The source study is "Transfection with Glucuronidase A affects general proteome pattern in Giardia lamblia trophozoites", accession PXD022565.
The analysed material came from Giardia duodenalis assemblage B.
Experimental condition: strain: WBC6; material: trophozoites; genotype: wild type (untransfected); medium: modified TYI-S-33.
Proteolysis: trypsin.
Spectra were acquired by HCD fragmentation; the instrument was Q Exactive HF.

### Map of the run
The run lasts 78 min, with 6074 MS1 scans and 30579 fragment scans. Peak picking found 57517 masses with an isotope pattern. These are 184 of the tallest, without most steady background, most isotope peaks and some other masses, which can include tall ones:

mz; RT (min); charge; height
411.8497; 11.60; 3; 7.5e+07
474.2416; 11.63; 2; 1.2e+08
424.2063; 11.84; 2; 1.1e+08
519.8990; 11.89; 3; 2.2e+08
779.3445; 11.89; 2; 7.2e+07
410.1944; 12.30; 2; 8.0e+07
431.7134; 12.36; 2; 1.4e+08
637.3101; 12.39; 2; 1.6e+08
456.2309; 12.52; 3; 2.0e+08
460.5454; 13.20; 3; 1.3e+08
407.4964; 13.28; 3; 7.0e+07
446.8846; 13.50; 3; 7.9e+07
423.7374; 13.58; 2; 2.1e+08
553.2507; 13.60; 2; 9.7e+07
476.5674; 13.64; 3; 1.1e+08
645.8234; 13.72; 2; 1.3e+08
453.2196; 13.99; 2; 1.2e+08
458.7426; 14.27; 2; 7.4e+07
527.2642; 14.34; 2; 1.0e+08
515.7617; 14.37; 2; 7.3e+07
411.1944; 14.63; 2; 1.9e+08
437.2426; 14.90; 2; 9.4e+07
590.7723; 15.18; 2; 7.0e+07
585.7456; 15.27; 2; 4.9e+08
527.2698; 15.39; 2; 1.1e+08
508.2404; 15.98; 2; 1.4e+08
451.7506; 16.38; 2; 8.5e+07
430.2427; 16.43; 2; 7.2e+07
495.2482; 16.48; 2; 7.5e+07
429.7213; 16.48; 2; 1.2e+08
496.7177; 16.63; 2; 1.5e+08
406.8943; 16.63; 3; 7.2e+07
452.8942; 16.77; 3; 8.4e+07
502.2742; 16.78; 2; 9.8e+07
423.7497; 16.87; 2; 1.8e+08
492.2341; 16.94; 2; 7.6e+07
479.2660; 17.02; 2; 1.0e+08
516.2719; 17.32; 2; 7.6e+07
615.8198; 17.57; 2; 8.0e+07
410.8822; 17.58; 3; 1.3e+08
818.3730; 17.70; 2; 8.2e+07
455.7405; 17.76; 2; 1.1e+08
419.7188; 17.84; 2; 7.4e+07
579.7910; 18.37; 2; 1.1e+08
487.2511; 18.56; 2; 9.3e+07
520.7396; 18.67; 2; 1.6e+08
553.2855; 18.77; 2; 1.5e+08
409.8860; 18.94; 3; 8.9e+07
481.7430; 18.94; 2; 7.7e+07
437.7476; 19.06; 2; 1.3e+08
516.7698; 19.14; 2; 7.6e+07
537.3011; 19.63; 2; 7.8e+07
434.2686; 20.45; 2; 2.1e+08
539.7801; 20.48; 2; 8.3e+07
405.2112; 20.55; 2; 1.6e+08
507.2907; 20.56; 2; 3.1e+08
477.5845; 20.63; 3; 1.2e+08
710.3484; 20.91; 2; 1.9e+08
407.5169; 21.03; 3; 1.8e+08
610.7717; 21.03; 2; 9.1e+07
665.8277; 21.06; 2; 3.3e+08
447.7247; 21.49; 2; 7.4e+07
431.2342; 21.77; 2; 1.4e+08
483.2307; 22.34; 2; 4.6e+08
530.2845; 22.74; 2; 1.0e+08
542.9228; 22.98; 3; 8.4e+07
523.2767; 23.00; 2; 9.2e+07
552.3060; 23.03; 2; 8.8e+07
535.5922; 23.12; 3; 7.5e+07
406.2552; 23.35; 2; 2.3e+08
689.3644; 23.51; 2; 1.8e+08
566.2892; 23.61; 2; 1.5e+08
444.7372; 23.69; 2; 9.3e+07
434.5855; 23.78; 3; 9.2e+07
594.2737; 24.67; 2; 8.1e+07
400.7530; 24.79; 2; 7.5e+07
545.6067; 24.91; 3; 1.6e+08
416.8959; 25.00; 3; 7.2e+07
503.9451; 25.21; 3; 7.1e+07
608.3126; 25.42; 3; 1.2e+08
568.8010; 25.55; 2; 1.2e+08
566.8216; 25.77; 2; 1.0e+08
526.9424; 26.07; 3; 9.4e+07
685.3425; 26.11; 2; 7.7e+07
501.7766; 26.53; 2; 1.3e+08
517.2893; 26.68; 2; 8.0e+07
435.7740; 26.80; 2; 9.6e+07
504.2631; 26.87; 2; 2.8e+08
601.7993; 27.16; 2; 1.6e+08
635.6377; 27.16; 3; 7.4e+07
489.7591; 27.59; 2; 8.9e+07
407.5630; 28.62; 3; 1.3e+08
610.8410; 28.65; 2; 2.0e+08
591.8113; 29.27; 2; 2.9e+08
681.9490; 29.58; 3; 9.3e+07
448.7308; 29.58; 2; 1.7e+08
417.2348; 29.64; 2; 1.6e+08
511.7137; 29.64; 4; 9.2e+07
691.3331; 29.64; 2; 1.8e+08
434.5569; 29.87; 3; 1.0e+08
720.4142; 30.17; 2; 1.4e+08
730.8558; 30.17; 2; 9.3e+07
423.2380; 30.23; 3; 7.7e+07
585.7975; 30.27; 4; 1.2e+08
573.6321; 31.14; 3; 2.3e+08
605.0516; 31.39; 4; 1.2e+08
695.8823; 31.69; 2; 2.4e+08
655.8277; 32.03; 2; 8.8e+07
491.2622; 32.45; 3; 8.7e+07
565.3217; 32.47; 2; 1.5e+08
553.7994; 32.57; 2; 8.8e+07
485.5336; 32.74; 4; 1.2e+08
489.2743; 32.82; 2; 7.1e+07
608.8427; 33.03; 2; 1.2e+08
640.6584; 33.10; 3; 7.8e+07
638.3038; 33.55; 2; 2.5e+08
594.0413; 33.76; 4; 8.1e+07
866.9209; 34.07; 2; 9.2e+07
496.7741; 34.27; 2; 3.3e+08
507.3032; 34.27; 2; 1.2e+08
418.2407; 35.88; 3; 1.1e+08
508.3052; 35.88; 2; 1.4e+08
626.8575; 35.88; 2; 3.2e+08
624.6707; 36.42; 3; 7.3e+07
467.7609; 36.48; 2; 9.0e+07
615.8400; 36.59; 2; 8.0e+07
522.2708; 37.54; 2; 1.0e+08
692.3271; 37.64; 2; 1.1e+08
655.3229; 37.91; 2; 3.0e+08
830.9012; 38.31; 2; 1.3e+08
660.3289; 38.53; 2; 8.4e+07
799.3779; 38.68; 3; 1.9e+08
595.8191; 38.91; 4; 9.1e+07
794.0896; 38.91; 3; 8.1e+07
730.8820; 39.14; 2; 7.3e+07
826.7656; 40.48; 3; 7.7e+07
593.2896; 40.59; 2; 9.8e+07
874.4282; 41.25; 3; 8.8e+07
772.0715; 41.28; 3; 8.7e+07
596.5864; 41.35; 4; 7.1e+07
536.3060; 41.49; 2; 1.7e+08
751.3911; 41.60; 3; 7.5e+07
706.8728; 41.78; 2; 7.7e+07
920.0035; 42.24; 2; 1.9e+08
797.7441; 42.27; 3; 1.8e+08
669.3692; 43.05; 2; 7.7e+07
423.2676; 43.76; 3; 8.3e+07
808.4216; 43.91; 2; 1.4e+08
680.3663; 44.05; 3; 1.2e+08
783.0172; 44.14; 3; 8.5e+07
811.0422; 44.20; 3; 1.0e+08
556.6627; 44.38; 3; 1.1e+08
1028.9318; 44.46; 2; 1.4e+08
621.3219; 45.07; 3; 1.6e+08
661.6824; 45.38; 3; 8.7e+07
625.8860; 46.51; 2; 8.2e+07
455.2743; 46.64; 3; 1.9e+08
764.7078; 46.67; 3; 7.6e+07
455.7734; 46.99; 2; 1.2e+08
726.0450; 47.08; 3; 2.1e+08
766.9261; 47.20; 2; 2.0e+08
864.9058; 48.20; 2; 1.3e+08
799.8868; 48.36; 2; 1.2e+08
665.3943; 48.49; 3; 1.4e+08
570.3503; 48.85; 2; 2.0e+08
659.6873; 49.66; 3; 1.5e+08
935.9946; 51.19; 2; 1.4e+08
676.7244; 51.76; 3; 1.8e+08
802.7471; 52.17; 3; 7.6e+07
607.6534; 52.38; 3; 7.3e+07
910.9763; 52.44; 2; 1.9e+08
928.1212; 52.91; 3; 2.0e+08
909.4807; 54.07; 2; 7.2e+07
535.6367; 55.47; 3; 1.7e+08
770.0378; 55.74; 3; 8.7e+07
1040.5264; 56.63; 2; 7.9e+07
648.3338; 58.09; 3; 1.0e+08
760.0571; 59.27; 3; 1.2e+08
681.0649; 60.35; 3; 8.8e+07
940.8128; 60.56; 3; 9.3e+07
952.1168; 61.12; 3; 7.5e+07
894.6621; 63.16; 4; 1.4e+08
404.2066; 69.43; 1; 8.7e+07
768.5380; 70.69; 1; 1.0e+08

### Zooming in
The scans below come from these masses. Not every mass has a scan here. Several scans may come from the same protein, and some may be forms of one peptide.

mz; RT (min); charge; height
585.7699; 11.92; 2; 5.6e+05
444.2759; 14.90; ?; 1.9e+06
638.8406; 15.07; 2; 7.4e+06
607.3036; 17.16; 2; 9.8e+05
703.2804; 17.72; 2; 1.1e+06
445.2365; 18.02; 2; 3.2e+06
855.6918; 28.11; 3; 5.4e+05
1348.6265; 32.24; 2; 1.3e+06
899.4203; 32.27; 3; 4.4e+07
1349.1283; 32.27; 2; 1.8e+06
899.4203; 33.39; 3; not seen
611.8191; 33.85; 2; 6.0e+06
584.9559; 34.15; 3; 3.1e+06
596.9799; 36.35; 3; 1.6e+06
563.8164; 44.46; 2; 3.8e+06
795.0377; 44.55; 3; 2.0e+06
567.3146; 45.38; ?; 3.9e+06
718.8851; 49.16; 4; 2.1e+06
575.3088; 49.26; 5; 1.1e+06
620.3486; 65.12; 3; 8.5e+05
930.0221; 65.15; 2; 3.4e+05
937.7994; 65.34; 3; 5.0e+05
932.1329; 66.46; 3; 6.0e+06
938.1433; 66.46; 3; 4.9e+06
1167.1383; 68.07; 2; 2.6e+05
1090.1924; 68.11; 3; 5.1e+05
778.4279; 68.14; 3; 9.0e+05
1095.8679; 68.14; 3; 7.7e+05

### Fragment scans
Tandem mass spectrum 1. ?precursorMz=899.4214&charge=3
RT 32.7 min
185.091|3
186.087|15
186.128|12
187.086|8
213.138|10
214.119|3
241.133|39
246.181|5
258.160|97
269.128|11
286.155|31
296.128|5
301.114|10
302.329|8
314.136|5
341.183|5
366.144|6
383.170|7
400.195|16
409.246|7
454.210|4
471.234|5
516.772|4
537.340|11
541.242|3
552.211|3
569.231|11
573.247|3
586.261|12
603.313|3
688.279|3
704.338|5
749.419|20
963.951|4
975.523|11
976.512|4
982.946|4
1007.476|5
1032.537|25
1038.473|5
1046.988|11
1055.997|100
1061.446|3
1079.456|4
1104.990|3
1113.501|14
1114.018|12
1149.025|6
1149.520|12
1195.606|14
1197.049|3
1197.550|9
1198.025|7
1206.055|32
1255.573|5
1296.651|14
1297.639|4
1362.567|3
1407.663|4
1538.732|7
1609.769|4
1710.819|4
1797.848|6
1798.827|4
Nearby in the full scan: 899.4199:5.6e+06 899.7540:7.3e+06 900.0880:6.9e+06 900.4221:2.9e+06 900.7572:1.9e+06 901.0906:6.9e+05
Interpretation: WVNADPSESTANQTYGPEPDKYVK (near certain)
Assigned peaks:
246.181 → y2
409.246 → y3
537.340 → y4
749.419 → y6
975.523 → y8
1032.537 → y9
516.772 → y9++
1195.606 → y10
1296.651 → y11
1538.732 → y13
1609.769 → y14
1710.819 → y15
1797.848 → y16
963.951 → y17++
1007.476 → y18++
1055.997 → y19++
1113.501 → y20++
1149.025 → y21++
1206.055 → y22++
1255.573 → y23++
286.155 → b2
400.195 → b3
471.234 → b4
586.261 → b5
1407.663 → y12-NH3
704.338 → y12-NH3++
1046.988 → y19-H2O++
1104.990 → y20-NH3++
1197.049 → y22-H2O++
1197.550 → y22-NH3++
383.170 → b3-NH3
454.210 → b4-NH3
569.231 → b5-NH3
258.160 → a2
185.091 → internal PS
186.087 → internal NA
214.119 → internal VN
301.114 → internal NAD
314.136 → internal PSE
341.183 → internal PDK
573.247 → internal PSESTA
603.313 → internal PDKYV
1149.520 → y21++ isotope

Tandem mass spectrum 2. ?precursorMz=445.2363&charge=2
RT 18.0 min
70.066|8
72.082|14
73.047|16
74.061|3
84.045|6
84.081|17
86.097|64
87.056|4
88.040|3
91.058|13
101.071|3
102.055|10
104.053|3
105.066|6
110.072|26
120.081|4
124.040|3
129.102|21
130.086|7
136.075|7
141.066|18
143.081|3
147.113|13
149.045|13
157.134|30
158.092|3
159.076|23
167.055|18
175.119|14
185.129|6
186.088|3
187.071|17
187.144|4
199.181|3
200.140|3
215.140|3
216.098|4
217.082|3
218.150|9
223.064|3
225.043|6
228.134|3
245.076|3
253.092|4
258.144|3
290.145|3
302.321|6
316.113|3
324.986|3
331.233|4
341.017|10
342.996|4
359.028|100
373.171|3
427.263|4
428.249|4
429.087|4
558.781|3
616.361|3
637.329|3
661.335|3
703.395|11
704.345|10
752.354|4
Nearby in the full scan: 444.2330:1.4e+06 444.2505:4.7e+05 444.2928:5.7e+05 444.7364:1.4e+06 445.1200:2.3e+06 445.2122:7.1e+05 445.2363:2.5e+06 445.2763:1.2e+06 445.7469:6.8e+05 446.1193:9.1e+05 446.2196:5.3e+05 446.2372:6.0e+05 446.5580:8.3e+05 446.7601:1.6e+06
Interpretation: GESGDILAK (likely)
Assigned peaks:
147.113 → y1
218.150 → y2
331.233 → y3
616.361 → y6
703.395 → y7
187.071 → b2
129.102 → y1-H2O
130.086 → y1-NH3
200.140 → y2-H2O
159.076 → a2
373.171 → internal SGDI
84.045 → imm(E-H2O)
84.081 → imm(K-NH3)
86.097 → imm(L/I)
88.040 → imm(D)
102.055 → imm(E)

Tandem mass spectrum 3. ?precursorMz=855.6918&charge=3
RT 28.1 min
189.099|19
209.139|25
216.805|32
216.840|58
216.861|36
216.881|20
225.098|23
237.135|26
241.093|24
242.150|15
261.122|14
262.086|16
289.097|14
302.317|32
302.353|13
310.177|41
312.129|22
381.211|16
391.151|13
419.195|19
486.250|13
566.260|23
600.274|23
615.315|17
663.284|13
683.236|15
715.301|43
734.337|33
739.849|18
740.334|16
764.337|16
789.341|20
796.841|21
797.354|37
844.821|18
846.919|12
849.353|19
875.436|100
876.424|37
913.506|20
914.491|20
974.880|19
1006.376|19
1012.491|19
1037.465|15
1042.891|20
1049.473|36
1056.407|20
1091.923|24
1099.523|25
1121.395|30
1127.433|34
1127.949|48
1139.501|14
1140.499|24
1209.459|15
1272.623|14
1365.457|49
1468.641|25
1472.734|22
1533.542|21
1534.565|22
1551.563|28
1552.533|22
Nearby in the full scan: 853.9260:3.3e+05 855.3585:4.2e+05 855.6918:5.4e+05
Interpretation: ARQEDDC[+57.0215]MDEDVSHPYYAAYK with an M+2 precursor (near certain)
Assigned peaks:
310.177 → y2
381.211 → y3
615.315 → y5
875.436 → y7
1012.491 → y8
1099.523 → y9
600.274 → b5
715.301 → b6
1006.376 → b8
1121.395 → b9
1365.457 → b11
683.236 → b11++
1551.563 → b13
844.821 → b14++
974.880 → b16++
1056.407 → b17++
1091.923 → b18++
1127.433 → b19++
1533.542 → b13-H2O
1534.565 → b13-NH3
849.353 → parent-NH3+++
566.260 → internal PYYAA

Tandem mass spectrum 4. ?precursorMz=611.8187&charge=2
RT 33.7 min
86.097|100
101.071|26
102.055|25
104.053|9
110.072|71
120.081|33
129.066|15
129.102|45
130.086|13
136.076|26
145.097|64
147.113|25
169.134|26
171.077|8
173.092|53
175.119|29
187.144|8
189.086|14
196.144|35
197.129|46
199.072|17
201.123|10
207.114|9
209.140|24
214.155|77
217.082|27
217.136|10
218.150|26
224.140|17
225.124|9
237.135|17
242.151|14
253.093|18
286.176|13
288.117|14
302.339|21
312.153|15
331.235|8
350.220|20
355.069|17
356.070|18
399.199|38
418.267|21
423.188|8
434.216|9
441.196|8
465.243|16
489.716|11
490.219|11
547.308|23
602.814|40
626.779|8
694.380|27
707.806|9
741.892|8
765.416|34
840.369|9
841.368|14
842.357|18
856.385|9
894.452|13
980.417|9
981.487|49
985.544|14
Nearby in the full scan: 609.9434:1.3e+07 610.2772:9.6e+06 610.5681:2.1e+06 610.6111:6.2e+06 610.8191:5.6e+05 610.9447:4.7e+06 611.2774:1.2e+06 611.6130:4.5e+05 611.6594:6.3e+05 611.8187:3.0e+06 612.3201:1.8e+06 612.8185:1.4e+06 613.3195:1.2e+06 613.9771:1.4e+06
Interpretation: QISEAFESIAK (near certain)
Assigned peaks:
147.113 → y1
218.150 → y2
331.235 → y3
418.267 → y4
547.308 → y5
694.380 → y6
765.416 → y7
894.452 → y8
981.487 → y9
242.151 → b2
129.102 → y1-H2O
130.086 → y1-NH3
201.123 → y2-NH3
224.140 → b2-H2O
225.124 → b2-NH3
312.153 → b3-NH3
441.196 → b4-NH3
101.071 → a1
214.155 → a2
602.814 → parent-H2O++
288.117 → internal SEA
86.097 → imm(L/I)
102.055 → imm(E)
120.081 → imm(F)

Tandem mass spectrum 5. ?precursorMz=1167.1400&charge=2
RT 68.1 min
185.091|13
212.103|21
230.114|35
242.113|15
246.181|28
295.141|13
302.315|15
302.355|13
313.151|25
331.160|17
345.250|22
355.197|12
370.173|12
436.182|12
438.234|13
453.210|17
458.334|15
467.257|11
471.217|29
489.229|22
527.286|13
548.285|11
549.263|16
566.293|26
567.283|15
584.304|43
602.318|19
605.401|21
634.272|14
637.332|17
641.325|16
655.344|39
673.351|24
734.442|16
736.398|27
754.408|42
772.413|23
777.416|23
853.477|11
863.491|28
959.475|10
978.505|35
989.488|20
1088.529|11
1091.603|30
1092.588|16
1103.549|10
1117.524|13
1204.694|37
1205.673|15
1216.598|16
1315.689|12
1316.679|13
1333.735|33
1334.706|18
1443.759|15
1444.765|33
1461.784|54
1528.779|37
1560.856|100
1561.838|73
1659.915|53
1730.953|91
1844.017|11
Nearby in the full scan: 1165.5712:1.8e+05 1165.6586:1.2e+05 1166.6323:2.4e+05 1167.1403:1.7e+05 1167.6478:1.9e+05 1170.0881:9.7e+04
Interpretation: GTTQTIAVVQEIIDEEFLVVK with an M+1 precursor (near certain)
Assigned peaks:
246.181 → y2
345.250 → y3
458.334 → y4
605.401 → y5
734.442 → y6
863.491 → y7
978.505 → y8
1091.603 → y9
1204.694 → y10
1333.735 → y11
1461.784 → y12
1560.856 → y13
1659.915 → y14
1730.953 → y15
1844.017 → y16
489.229 → b5
602.318 → b6
673.351 → b7
772.413 → b8
1316.679 → y11-NH3
1443.759 → y12-H2O
1444.765 → y12-NH3
242.113 → b3-H2O
370.173 → b4-H2O
471.217 → b5-H2O
584.304 → b6-H2O
655.344 → b7-H2O
754.408 → b8-H2O
853.477 → b9-H2O
212.103 → internal TQ-H2O
230.114 → internal TQ
313.151 → internal TTQ-H2O
331.160 → internal TTQ

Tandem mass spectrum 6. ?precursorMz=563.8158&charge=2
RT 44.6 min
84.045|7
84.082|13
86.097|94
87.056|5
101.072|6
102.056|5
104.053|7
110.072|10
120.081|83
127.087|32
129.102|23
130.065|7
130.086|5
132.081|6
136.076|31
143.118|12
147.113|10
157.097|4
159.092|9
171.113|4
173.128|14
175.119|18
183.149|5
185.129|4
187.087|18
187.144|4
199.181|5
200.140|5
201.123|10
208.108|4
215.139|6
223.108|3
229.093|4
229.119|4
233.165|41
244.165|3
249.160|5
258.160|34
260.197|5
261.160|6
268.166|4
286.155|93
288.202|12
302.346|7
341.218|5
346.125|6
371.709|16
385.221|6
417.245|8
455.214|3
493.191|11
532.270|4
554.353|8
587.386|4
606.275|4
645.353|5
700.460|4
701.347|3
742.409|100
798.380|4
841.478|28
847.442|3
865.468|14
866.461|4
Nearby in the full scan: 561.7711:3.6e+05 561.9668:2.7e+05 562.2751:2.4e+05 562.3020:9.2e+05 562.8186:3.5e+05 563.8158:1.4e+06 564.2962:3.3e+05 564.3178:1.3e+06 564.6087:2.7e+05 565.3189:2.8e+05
Interpretation: VWVPLDEIR (near certain)
Assigned peaks:
175.119 → y1
288.202 → y2
417.245 → y3
532.270 → y4
645.353 → y5
742.409 → y6
371.709 → y6++
841.478 → y7
286.155 → b2
385.221 → b3
258.160 → a2
201.123 → internal LD-CO
229.119 → internal LD
455.214 → internal PLDE
84.045 → imm(E-H2O)
86.097 → imm(L/I)
102.056 → imm(E)
159.092 → imm(W)

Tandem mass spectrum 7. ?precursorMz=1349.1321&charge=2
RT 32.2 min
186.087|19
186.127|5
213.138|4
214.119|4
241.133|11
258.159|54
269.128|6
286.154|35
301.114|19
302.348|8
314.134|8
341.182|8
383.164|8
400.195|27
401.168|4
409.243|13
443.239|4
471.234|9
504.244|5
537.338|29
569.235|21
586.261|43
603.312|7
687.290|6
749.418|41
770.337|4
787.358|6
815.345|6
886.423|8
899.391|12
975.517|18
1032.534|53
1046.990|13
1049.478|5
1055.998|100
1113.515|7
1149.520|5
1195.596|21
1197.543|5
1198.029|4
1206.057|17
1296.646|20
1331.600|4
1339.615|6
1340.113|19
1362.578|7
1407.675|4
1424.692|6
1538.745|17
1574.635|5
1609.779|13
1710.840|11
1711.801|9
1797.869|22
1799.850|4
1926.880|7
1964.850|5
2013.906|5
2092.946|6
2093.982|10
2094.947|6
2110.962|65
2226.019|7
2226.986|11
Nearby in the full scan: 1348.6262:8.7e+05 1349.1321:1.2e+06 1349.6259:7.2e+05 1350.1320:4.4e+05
Interpretation: WVNADPSESTANQTYGPEPDKYVK with an M+1 precursor (near certain)
Assigned peaks:
409.243 → y3
537.338 → y4
749.418 → y6
975.517 → y8
1032.534 → y9
1195.596 → y10
1296.646 → y11
1424.692 → y12
1538.745 → y13
1609.779 → y14
1710.840 → y15
1797.869 → y16
1055.998 → y19++
2226.019 → y20
1113.515 → y20++
1206.057 → y22++
286.154 → b2
400.195 → b3
471.234 → b4
586.261 → b5
770.337 → b7
899.391 → b8
1407.675 → y12-NH3
2093.982 → y19-NH3
1046.990 → y19-H2O++
1197.543 → y22-NH3++
569.235 → b5-NH3
258.159 → a2
443.239 → a4
1339.615 → parent-H2O++
1340.113 → parent-NH3++
186.087 → internal NA
214.119 → internal VN
301.114 → internal NAD
314.134 → internal PSE
341.182 → internal PDK
401.168 → internal PSES
504.244 → internal PDKY
603.312 → internal PDKYV

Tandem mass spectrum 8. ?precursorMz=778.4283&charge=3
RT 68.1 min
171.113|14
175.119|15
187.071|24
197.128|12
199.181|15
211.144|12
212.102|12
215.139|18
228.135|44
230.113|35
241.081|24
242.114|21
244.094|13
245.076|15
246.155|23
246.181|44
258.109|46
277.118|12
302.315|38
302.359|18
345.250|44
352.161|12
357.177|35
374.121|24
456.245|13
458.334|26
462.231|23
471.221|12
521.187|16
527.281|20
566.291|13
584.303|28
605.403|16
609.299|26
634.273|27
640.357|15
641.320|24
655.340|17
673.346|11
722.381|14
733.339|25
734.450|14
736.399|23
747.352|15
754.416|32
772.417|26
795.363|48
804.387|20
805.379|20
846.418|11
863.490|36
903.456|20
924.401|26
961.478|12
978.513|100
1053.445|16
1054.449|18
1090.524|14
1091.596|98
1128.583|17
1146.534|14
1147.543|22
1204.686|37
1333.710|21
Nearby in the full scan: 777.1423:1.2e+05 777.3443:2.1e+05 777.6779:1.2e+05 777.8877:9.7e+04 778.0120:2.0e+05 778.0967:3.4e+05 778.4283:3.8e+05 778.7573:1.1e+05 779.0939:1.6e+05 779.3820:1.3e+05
Interpretation: GTTQTIAVVQEIIDEEFLVVK with an M+1 precursor (near certain)
Assigned peaks:
246.181 → y2
345.250 → y3
458.334 → y4
605.403 → y5
734.450 → y6
863.490 → y7
978.513 → y8
1091.596 → y9
1204.686 → y10
1333.710 → y11
673.346 → b7
772.417 → b8
1128.583 → b11
961.478 → y8-NH3
722.381 → y12-H2O++
242.114 → b3-H2O
471.221 → b5-H2O
584.303 → b6-H2O
655.340 → b7-H2O
754.416 → b8-H2O
171.113 → internal AV
197.128 → internal TI-H2O
212.102 → internal TQ-H2O
215.139 → internal TI
228.135 → internal VQ
230.113 → internal TQ
245.076 → internal DE
258.109 → internal QE
277.118 → internal EF
357.177 → internal VQE
374.121 → internal DEE
456.245 → internal VVQE
521.187 → internal DEEF

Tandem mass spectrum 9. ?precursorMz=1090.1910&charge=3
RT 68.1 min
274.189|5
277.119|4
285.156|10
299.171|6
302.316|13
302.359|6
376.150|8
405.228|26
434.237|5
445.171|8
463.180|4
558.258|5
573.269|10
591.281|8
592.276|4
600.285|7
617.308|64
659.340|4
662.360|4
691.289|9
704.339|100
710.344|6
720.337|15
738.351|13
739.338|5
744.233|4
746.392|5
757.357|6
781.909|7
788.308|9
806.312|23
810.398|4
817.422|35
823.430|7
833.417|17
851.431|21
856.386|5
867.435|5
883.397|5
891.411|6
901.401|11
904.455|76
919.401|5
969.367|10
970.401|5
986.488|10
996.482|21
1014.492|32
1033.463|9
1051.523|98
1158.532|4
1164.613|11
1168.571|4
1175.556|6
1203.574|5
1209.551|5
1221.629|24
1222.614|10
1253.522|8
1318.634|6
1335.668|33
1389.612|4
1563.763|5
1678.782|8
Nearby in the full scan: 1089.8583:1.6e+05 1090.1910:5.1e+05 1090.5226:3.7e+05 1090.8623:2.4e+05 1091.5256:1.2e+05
Interpretation: SGIGFEFLYPDYSIDDINGLFSLSPDMVR with an M+1 precursor (near certain)
Assigned peaks:
274.189 → y2
405.228 → y3
617.308 → y5
704.339 → y6
817.422 → y7
904.455 → y8
1051.523 → y9
1164.613 → y10
1221.629 → y11
1335.668 → y12
1563.763 → y14
591.281 → b6
738.351 → b7
851.431 → b8
1014.492 → b9
600.285 → y5-NH3
1318.634 → y12-NH3
659.340 → y12-H2O++
573.269 → b6-H2O
720.337 → b7-H2O
833.417 → b8-H2O
996.482 → b9-H2O
823.430 → a8
277.119 → internal FE
285.156 → internal ING
376.150 → internal YPD
463.180 → internal PDYS
691.289 → internal PDYSID

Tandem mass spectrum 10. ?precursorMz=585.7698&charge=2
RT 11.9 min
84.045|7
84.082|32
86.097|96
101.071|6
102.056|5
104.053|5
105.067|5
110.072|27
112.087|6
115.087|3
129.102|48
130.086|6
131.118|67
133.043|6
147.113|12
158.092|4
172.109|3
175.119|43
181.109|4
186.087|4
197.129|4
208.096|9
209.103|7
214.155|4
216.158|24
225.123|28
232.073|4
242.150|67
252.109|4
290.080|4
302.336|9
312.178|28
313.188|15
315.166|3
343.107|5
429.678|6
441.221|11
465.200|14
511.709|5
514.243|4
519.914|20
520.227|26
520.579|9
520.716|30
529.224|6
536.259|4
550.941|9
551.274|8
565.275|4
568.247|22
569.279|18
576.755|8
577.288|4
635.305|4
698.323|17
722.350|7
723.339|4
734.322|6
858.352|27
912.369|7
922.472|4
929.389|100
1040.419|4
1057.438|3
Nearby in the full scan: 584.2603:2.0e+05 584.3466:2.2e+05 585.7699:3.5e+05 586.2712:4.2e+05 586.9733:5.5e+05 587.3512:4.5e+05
Interpretation: LQAC[+57.0215]EQEHR (near certain)
Assigned peaks:
175.119 → y1
312.178 → y2
441.221 → y3
569.279 → y4
698.323 → y5
858.352 → y6
429.678 → y6++
929.389 → y7
465.200 → y7++
1057.438 → y8
529.224 → y8++
242.150 → b2
313.188 → b3
158.092 → y1-NH3
551.274 → y4-H2O
912.369 → y7-NH3
1040.419 → y8-NH3
520.227 → y8-H2O++
520.716 → y8-NH3++
225.123 → b2-NH3
214.155 → a2
232.073 → internal AC[+57.0215]
290.080 → internal C[+57.0215]E
84.045 → imm(E-H2O)
86.097 → imm(L/I)
101.071 → imm(Q)
102.056 → imm(E)
110.072 → imm(H)
112.087 → imm(R-NH3)
133.043 → imm(C(cam))

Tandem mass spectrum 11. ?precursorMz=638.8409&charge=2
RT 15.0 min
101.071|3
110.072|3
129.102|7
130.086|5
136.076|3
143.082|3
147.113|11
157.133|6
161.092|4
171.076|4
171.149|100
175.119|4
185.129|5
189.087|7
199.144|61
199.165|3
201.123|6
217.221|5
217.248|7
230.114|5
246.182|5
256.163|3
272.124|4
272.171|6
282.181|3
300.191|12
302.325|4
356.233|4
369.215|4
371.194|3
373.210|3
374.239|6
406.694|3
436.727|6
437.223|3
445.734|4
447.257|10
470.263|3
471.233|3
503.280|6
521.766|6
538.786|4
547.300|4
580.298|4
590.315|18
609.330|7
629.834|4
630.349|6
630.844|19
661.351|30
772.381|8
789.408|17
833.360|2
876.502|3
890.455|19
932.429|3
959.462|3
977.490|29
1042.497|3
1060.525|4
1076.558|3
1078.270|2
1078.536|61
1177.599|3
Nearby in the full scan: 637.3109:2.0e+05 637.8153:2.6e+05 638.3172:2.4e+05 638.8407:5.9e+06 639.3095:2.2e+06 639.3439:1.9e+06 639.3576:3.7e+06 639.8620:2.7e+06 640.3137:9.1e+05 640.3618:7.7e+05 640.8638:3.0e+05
Interpretation: VVTSTQASEQVK (near certain)
Assigned peaks:
147.113 → y1
246.182 → y2
374.239 → y3
503.280 → y4
590.315 → y5
661.351 → y6
789.408 → y7
890.455 → y8
445.734 → y8++
977.490 → y9
1078.536 → y10
1177.599 → y11
199.144 → b2
300.191 → b3
129.102 → y1-H2O
130.086 → y1-NH3
772.381 → y7-NH3
436.727 → y8-H2O++
437.223 → y8-NH3++
1060.525 → y10-H2O
580.298 → y11-H2O++
282.181 → b3-H2O
369.215 → b4-H2O
470.263 → b5-H2O
171.149 → a2
629.834 → parent-H2O++
161.092 → internal TS-CO
171.076 → internal TS-H2O
189.087 → internal TS
201.123 → internal VT
230.114 → internal TQ
101.071 → imm(Q)

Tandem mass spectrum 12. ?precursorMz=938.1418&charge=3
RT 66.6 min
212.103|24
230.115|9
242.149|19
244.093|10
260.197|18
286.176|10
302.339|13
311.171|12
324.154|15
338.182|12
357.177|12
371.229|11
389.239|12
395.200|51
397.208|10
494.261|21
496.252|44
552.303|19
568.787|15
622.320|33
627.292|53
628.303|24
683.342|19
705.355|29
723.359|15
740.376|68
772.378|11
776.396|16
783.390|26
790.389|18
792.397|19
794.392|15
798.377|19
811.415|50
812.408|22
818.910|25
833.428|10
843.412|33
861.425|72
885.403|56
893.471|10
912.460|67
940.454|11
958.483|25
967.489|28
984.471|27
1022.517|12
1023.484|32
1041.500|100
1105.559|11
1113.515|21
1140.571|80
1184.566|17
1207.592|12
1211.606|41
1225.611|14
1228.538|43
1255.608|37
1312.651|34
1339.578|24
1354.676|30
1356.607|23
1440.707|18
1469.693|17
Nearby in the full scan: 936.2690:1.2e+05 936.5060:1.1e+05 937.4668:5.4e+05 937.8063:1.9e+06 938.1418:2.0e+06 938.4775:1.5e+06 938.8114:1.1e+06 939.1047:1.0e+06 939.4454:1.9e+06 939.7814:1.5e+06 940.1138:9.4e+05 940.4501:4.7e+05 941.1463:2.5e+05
Interpretation: LGFGTWQAPP[+15.9949]EAVQTAVETALMTGYR with an M+2 precursor (likely); or LGFGTWQAP[+15.9949]PEAVQTAVETALMTGYR with an M+2 precursor (long shot)
Assigned peaks for the first candidate:
338.182 → y2
395.200 → y3
496.252 → y4
627.292 → y5
740.376 → y6
811.415 → y7
912.460 → y8
1041.500 → y9
1140.571 → y10
1211.606 → y11
1312.651 → y12
1440.707 → y13
790.389 → b7
861.425 → b8
958.483 → b9
794.392 → y7-NH3
397.208 → y7-H2O++
1023.484 → y9-H2O
772.378 → b7-H2O
843.412 → b8-H2O
833.428 → a8
212.103 → internal QT-H2O
230.115 → internal QT
286.176 → internal TAL

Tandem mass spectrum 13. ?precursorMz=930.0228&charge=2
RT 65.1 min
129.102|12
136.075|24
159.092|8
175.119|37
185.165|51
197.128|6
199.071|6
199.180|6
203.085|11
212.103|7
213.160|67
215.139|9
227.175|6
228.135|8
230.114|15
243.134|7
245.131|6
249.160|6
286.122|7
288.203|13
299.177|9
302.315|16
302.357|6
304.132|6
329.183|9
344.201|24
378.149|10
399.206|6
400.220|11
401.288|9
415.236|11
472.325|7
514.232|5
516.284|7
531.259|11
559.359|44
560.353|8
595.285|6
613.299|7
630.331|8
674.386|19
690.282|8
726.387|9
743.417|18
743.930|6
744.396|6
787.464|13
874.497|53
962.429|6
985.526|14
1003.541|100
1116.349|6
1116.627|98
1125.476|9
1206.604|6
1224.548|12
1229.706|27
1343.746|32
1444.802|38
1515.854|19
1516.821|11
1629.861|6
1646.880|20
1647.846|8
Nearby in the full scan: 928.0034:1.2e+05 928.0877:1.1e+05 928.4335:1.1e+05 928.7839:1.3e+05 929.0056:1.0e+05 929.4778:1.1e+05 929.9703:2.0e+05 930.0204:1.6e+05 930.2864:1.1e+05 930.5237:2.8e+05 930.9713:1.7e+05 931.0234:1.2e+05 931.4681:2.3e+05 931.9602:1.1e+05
Interpretation: VIMATNLIESLDSALIR (near certain)
Assigned peaks:
175.119 → y1
288.203 → y2
401.288 → y3
472.325 → y4
559.359 → y5
674.386 → y6
787.464 → y7
874.497 → y8
1003.541 → y9
1116.627 → y10
1229.706 → y11
1343.746 → y12
1444.802 → y13
1515.854 → y14
1646.880 → y15
213.160 → b2
344.201 → b3
415.236 → b4
516.284 → b5
630.331 → b6
743.417 → b7
985.526 → b9
1629.861 → y15-NH3
613.299 → b6-NH3
726.387 → b7-NH3
185.165 → a2
199.180 → internal LI-CO
203.085 → internal MA
215.139 → internal IE-CO
227.175 → internal LI
228.135 → internal NL
243.134 → internal IE
245.131 → internal IM
286.122 → internal MAT-H2O
304.132 → internal MAT
329.183 → internal TNL
400.220 → internal ATNL

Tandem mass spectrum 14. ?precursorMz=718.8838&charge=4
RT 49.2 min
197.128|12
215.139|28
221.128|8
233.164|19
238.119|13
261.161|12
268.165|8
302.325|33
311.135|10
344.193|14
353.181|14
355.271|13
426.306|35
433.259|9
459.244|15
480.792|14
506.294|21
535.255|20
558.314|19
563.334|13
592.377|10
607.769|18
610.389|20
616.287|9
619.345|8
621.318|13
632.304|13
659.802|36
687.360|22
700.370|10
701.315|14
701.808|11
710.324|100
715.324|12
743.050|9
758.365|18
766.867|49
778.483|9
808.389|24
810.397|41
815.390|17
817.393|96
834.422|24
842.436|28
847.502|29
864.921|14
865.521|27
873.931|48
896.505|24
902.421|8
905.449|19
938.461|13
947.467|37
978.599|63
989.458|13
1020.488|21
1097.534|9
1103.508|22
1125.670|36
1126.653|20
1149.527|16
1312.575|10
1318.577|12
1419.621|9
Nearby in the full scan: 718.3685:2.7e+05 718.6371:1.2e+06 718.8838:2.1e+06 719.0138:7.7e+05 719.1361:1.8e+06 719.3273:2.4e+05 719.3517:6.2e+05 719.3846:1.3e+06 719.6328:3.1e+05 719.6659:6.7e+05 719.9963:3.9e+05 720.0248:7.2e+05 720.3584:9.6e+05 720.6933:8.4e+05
Interpretation: KLLAPSPASLFLTLTSQNSSGHDGSSKK with an M+1 precursor (near certain)
Assigned peaks:
506.294 → y5
621.318 → y6
758.365 → y7
815.390 → y8
902.421 → y9
989.458 → y10
1103.508 → y11
616.287 → y12++
1318.577 → y13
659.802 → y13++
1419.621 → y14
710.324 → y14++
766.867 → y15++
817.393 → y16++
873.931 → y17++
947.467 → y18++
355.271 → b3
426.306 → b4
610.389 → b6
778.483 → b8
865.521 → b9
433.259 → b9++
978.599 → b10
1125.670 → b11
563.334 → b11++
607.769 → y12-NH3++
701.315 → y14-H2O++
701.808 → y14-NH3++
808.389 → y16-H2O++
864.921 → y17-H2O++
938.461 → y18-H2O++
592.377 → b6-H2O
847.502 → b9-H2O
480.792 → b10-H2O++
197.128 → internal LT-H2O
215.139 → internal LT
233.164 → internal LF-CO
261.161 → internal LF
353.181 → internal APSP

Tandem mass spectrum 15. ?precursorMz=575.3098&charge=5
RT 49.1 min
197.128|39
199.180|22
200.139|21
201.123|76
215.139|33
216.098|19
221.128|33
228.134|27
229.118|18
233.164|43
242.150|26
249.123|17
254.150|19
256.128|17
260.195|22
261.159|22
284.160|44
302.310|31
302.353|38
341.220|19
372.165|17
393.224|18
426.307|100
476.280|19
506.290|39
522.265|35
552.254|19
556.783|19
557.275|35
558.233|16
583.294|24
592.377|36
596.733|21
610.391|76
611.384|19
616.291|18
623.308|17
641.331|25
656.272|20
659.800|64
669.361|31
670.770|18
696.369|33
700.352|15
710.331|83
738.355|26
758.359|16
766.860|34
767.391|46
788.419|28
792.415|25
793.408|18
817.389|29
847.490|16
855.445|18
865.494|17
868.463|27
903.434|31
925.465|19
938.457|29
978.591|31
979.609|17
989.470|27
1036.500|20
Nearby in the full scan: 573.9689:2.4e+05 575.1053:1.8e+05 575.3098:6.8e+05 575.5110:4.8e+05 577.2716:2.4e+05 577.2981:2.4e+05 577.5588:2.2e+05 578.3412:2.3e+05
Interpretation: KLLAPSPASLFLTLTSQNSSGHDGSSKK with an M+1 precursor (very likely)
Assigned peaks:
506.290 → y5
989.470 → y10
552.254 → y11++
616.291 → y12++
659.800 → y13++
710.331 → y14++
766.860 → y15++
817.389 → y16++
426.307 → b4
610.391 → b6
978.591 → b10
758.359 → y15-NH3++
938.457 → y18-H2O++
592.377 → b6-H2O
847.490 → b9-H2O
256.128 → internal APS

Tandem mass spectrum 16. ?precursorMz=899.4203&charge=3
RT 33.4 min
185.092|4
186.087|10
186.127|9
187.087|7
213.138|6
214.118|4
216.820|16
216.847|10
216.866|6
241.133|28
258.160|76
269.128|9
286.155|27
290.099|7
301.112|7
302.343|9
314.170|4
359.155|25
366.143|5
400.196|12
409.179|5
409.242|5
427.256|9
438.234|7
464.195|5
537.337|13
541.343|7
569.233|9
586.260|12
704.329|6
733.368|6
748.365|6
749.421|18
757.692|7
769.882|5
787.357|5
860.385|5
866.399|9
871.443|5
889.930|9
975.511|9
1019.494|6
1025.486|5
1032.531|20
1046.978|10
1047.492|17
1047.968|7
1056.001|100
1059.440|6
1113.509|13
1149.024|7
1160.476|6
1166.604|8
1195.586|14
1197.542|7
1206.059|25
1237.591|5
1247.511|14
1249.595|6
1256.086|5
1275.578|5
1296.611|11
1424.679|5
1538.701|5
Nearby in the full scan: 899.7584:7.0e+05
Same precursor as scan 1. The peaks in common include scan 1's y6, y8, y9, y10, y19++, y20++, y21++ and y22++.
Interpretation: WVNADPSESTANQTYGPEPDKYVK (near certain)
Assigned peaks:
409.242 → y3
537.337 → y4
749.421 → y6
975.511 → y8
1032.531 → y9
1195.586 → y10
1424.679 → y12
769.882 → y13++
1056.001 → y19++
1113.509 → y20++
1149.024 → y21++
1206.059 → y22++
286.155 → b2
400.196 → b3
586.260 → b5
1275.578 → b23++
1046.978 → y19-H2O++
1047.492 → y19-NH3++
1197.542 → y22-NH3++
569.233 → b5-NH3
258.160 → a2
185.092 → internal PS
186.087 → internal NA
214.118 → internal VN
301.112 → internal NAD

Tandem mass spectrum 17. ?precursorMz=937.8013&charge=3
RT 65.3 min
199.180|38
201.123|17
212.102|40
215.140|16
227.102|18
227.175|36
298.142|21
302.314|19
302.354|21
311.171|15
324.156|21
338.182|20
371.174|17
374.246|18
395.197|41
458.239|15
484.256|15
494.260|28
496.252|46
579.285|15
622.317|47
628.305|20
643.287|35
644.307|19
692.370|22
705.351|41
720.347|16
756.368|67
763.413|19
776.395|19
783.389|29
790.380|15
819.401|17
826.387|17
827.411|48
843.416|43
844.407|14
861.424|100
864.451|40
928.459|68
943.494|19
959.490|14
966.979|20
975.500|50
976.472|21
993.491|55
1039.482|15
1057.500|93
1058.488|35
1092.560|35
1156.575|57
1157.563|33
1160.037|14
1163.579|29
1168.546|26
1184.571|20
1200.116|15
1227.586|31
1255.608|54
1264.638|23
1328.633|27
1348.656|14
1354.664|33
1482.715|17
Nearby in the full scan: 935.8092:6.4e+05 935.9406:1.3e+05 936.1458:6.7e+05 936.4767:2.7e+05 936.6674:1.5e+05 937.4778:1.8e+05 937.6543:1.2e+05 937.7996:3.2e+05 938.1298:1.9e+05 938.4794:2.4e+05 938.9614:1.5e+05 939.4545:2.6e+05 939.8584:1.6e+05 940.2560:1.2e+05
Interpretation: LGFGTWQAPPEAVQTAVETALM[+15.9949]TGYR with an M+1 precursor (near certain)
Assigned peaks:
338.182 → y2
395.197 → y3
496.252 → y4
643.287 → y5
756.368 → y6
827.411 → y7
928.459 → y8
1057.500 → y9
1156.575 → y10
1227.586 → y11
1328.633 → y12
975.500 → y18++
790.380 → b7
861.424 → b8
1184.571 → b11
1255.608 → b12
1354.664 → b13
1482.715 → b14
579.285 → y5-CH4SO
692.370 → y6-CH4SO
763.413 → y7-CH4SO
864.451 → y8-CH4SO
1039.482 → y9-H2O
1092.560 → y10-CH4SO
720.347 → y13-NH3++
966.979 → y18-NH3++
458.239 → b5-H2O
644.307 → b6-H2O
843.416 → b8-H2O
844.407 → b8-NH3
227.102 → internal PE
324.156 → internal PPE
494.260 → internal PPEAV
622.317 → internal PPEAVQ

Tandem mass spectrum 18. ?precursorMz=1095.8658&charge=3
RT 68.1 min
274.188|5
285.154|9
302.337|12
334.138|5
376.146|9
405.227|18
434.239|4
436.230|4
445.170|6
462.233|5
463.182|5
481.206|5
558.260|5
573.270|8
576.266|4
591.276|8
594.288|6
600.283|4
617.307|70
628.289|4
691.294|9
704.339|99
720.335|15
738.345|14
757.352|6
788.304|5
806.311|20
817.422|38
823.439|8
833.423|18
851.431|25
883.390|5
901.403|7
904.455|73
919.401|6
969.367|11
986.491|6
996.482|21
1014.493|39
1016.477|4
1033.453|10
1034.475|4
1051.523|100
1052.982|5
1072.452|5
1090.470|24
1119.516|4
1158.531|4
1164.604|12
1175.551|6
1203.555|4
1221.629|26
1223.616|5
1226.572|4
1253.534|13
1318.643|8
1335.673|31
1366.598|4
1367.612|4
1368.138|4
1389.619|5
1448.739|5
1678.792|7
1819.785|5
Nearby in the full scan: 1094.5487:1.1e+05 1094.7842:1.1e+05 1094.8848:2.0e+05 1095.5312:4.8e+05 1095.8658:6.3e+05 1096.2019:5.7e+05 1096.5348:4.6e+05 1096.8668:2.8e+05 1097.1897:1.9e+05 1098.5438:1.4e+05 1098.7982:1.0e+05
Interpretation: SGIGFEFLYP[+15.9949]DYSIDDINGLFSLSPDMVR with an M+2 precursor (very likely)
Assigned peaks:
274.188 → y2
405.227 → y3
617.307 → y5
704.339 → y6
817.422 → y7
904.455 → y8
1051.523 → y9
1164.604 → y10
1221.629 → y11
1335.673 → y12
462.233 → b5
591.276 → b6
738.345 → b7
851.431 → b8
1014.493 → b9
600.283 → y5-NH3
1318.643 → y12-NH3
573.270 → b6-H2O
720.335 → b7-H2O
833.423 → b8-H2O
996.482 → b9-H2O
434.239 → a5
823.439 → a8
986.491 → a9
285.154 → internal ING
334.138 → internal GFE
481.206 → internal GFEF

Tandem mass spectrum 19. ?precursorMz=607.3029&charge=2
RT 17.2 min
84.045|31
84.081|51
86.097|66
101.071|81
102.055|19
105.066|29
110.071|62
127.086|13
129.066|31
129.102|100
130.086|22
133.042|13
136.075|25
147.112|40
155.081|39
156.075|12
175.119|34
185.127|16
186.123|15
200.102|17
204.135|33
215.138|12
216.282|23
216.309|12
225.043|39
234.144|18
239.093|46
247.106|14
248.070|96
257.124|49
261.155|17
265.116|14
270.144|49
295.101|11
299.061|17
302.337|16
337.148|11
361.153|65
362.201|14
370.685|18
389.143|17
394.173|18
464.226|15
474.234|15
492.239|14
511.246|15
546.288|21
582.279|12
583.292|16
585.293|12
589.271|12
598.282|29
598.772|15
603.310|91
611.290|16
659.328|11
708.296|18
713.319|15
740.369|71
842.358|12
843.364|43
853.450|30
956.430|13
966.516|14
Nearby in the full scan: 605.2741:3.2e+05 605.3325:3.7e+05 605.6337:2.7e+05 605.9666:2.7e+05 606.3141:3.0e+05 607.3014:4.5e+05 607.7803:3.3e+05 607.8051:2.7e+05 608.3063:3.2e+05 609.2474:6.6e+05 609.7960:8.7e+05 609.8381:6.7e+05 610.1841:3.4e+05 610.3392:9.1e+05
Interpretation: SC[+57.0215]ILHGPSGTGK (near certain)
Assigned peaks:
147.112 → y1
204.135 → y2
362.201 → y4
546.288 → y6
603.310 → y7
740.369 → y8
370.685 → y8++
853.450 → y9
248.070 → b2
361.153 → b3
474.234 → b4
611.290 → b5
129.102 → y1-H2O
130.086 → y1-NH3
186.123 → y2-H2O
585.293 → y7-H2O
84.081 → imm(K-NH3)
86.097 → imm(L/I)
110.071 → imm(H)
133.042 → imm(C(cam))

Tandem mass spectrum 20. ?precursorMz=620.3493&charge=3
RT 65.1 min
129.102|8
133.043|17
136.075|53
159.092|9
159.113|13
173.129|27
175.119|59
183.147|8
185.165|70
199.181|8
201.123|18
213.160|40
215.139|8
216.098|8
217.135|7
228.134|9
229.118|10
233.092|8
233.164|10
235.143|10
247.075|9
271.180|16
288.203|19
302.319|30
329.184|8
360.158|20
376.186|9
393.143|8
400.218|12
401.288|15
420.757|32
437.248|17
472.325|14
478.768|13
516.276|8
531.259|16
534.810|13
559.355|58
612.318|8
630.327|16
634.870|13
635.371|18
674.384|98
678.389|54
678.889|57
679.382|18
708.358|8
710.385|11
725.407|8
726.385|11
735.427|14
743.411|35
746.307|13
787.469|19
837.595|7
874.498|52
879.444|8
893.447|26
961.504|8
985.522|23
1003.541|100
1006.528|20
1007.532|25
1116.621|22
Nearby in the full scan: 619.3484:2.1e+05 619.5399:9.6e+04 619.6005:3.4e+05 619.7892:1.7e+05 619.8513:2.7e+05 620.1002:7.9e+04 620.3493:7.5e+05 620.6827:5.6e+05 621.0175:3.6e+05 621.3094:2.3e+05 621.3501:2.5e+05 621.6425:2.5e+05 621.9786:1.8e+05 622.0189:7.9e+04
The same neutral mass as scan 13, in a different charge state and at about the same time. Recurring here: scan 13's y3, y4, y5, y6, y7, y8, y9 and y10.
Interpretation: VIMATNLIESLDSALIR (near certain)
Assigned peaks:
175.119 → y1
288.203 → y2
401.288 → y3
472.325 → y4
559.355 → y5
674.384 → y6
787.469 → y7
874.498 → y8
1003.541 → y9
1116.621 → y10
213.160 → b2
630.327 → b6
743.411 → b7
271.180 → y2-NH3
329.184 → y6-NH3++
612.318 → b6-H2O
725.407 → b7-H2O
726.385 → b7-NH3
185.165 → a2
173.129 → internal SL-CO
201.123 → internal SL
216.098 → internal TN
228.134 → internal NL
229.118 → internal LD
400.218 → internal ATNL

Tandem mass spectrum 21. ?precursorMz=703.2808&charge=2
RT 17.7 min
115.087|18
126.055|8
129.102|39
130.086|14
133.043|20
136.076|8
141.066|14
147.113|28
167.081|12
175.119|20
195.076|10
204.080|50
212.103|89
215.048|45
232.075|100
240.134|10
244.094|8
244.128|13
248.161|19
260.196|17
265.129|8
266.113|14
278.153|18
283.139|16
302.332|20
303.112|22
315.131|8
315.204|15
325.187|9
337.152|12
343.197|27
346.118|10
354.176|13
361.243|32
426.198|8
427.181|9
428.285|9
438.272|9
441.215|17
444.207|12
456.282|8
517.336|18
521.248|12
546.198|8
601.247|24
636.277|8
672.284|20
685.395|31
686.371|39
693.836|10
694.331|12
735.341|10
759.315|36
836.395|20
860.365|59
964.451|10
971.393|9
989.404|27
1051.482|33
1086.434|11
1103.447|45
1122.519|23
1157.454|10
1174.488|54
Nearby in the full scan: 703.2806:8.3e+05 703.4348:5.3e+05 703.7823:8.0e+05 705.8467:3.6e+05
Interpretation: AC[+57.0215]ANETSAC[+57.0215]YMK (near certain)
Assigned peaks:
147.113 → y1
278.153 → y2
441.215 → y3
601.247 → y4
672.284 → y5
759.315 → y6
860.365 → y7
989.404 → y8
1103.447 → y9
1174.488 → y10
232.075 → b2
303.112 → b3
546.198 → b5
129.102 → y1-H2O
130.086 → y1-NH3
971.393 → y8-H2O
1157.454 → y10-NH3
204.080 → a2
244.094 → internal NE
315.131 → internal ANE
346.118 → internal C[+57.0215]AN
133.043 → imm(C(cam))
136.076 → imm(Y)

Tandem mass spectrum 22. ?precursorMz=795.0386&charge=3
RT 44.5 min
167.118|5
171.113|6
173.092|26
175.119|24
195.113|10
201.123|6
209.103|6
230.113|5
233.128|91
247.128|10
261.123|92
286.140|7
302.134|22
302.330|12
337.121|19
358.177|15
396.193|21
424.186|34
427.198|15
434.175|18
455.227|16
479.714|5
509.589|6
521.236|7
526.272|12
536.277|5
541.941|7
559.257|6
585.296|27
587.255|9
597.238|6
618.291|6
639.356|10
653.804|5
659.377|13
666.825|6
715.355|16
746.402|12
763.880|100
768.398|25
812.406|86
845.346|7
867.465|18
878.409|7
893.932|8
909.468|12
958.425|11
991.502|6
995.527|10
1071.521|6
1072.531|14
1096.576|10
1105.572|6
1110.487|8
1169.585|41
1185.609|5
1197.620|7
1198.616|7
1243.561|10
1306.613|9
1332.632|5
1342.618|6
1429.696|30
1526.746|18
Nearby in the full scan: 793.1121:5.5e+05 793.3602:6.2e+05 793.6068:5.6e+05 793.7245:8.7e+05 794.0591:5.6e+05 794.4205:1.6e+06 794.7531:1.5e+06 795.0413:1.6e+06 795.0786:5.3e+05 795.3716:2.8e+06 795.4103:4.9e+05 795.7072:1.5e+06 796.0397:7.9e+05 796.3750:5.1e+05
Interpretation: [+42.0106]-MYPYYPPPYPYYSPHHLR (near certain)
Assigned peaks:
175.119 → y1
659.377 → y5
746.402 → y6
909.468 → y7
1072.531 → y8
1169.585 → y9
585.296 → y9++
1332.632 → y10
666.825 → y10++
1429.696 → y11
715.355 → y11++
1526.746 → y12
763.880 → y12++
812.406 → y13++
893.932 → y14++
337.121 → b2
434.175 → b3
597.238 → b4
167.118 → internal PP-CO
195.113 → internal PP
233.128 → internal YP-CO
261.123 → internal YP
358.177 → internal YPP
424.186 → internal YPY
455.227 → internal YPPP
521.236 → internal PYYP
618.291 → internal PYYPP
Further peaks fit a co-eluting peptide: TAEVDALKNELTTQVELVHDR, charge 3, m/z 794.42; its peaks: b2 173.092, b3 302.134, y4 526.272, y5 639.356, y6 768.398, y7 867.465, y8 995.527, y9 1096.576, y10 1197.620

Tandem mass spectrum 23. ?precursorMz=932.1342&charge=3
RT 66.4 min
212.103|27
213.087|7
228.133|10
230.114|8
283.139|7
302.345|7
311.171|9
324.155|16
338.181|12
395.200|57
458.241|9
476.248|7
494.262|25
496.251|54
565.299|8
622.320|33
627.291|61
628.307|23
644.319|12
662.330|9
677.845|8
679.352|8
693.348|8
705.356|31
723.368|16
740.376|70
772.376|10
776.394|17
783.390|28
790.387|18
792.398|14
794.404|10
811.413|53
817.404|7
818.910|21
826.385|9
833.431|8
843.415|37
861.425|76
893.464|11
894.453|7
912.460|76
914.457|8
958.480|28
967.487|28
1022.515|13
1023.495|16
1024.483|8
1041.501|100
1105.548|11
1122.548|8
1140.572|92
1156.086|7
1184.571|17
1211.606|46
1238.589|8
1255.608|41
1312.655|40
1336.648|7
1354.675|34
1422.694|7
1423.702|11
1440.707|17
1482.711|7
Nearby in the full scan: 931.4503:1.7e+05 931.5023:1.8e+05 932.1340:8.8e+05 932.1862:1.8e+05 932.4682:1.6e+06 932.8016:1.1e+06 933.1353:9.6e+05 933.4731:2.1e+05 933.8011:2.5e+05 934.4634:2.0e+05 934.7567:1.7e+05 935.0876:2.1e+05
Interpretation: LGFGTWQAPPEAVQTAVETALMTGYR (near certain)
Assigned peaks:
338.181 → y2
395.200 → y3
496.251 → y4
627.291 → y5
740.376 → y6
811.413 → y7
912.460 → y8
1041.501 → y9
1140.572 → y10
1211.606 → y11
1312.655 → y12
1440.707 → y13
967.487 → y18++
476.248 → b5
662.330 → b6
790.387 → b7
861.425 → b8
958.480 → b9
1184.571 → b11
1255.608 → b12
1354.675 → b13
894.453 → y8-H2O
1023.495 → y9-H2O
1024.483 → y9-NH3
1422.694 → y13-H2O
458.241 → b5-H2O
644.319 → b6-H2O
772.376 → b7-H2O
843.415 → b8-H2O
1238.589 → b12-NH3
833.431 → a8
212.103 → internal QT-H2O
228.133 → internal VQ
230.114 → internal QT
324.155 → internal PPE
494.262 → internal PPEAV
622.320 → internal PPEAVQ
1423.702 → y13-H2O isotope

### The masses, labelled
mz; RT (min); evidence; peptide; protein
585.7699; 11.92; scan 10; LQAC[+57.0215]EQEHR; -
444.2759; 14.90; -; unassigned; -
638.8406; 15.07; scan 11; VVTSTQASEQVK; -
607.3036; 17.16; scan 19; SC[+57.0215]ILHGPSGTGK; Putative 26S proteasome ATPase subunit S4/P45 (A0A132NR19)
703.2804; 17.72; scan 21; AC[+57.0215]ANETSAC[+57.0215]YMK; Putative 26S proteasome ATPase subunit S4/P45 (A0A132NR19)
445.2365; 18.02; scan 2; GESGDILAK (uncertain); -
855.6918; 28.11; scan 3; ARQEDDC[+57.0215]MDEDVSHPYYAAYK with an M+2 precursor; -
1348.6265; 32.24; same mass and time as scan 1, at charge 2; WVNADPSESTANQTYGPEPDKYVK; -
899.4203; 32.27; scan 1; WVNADPSESTANQTYGPEPDKYVK; -
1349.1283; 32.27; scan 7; WVNADPSESTANQTYGPEPDKYVK with an M+1 precursor; -
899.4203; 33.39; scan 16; WVNADPSESTANQTYGPEPDKYVK; -
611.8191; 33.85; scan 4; QISEAFESIAK; -
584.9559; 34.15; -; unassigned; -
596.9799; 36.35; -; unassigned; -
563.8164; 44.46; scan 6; VWVPLDEIR; -
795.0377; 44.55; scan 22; [+42.0106]-MYPYYPPPYPYYSPHHLR; -
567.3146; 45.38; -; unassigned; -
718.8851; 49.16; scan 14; KLLAPSPASLFLTLTSQNSSGHDGSSKK with an M+1 precursor; -
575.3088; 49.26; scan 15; KLLAPSPASLFLTLTSQNSSGHDGSSKK with an M+1 precursor; -
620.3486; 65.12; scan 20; VIMATNLIESLDSALIR; Putative 26S proteasome ATPase subunit S4/P45 (A0A132NR19)
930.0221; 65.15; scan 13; VIMATNLIESLDSALIR; Putative 26S proteasome ATPase subunit S4/P45 (A0A132NR19)
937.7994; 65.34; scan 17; LGFGTWQAPPEAVQTAVETALM[+15.9949]TGYR with an M+1 precursor; -
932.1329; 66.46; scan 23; LGFGTWQAPPEAVQTAVETALMTGYR; -
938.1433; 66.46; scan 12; LGFGTWQAPP[+15.9949]EAVQTAVETALMTGYR with an M+2 precursor (site uncertain); -
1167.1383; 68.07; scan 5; GTTQTIAVVQEIIDEEFLVVK with an M+1 precursor; Putative 26S proteasome ATPase subunit S4/P45 (A0A132NR19)
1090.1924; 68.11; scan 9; SGIGFEFLYPDYSIDDINGLFSLSPDMVR with an M+1 precursor; -
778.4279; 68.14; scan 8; GTTQTIAVVQEIIDEEFLVVK with an M+1 precursor; Putative 26S proteasome ATPase subunit S4/P45 (A0A132NR19)
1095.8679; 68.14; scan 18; SGIGFEFLYP[+15.9949]DYSIDDINGLFSLSPDMVR with an M+2 precursor; -

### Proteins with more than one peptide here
- Scans 5, 8, 13, 19, 20 and 21: 4 peptides of Putative 26S proteasome ATPase subunit S4/P45 (QR46_3557, A0A132NR19). These scans cover residues 133-153, 252-263, 269-280 and 358-374 of its 470 residues.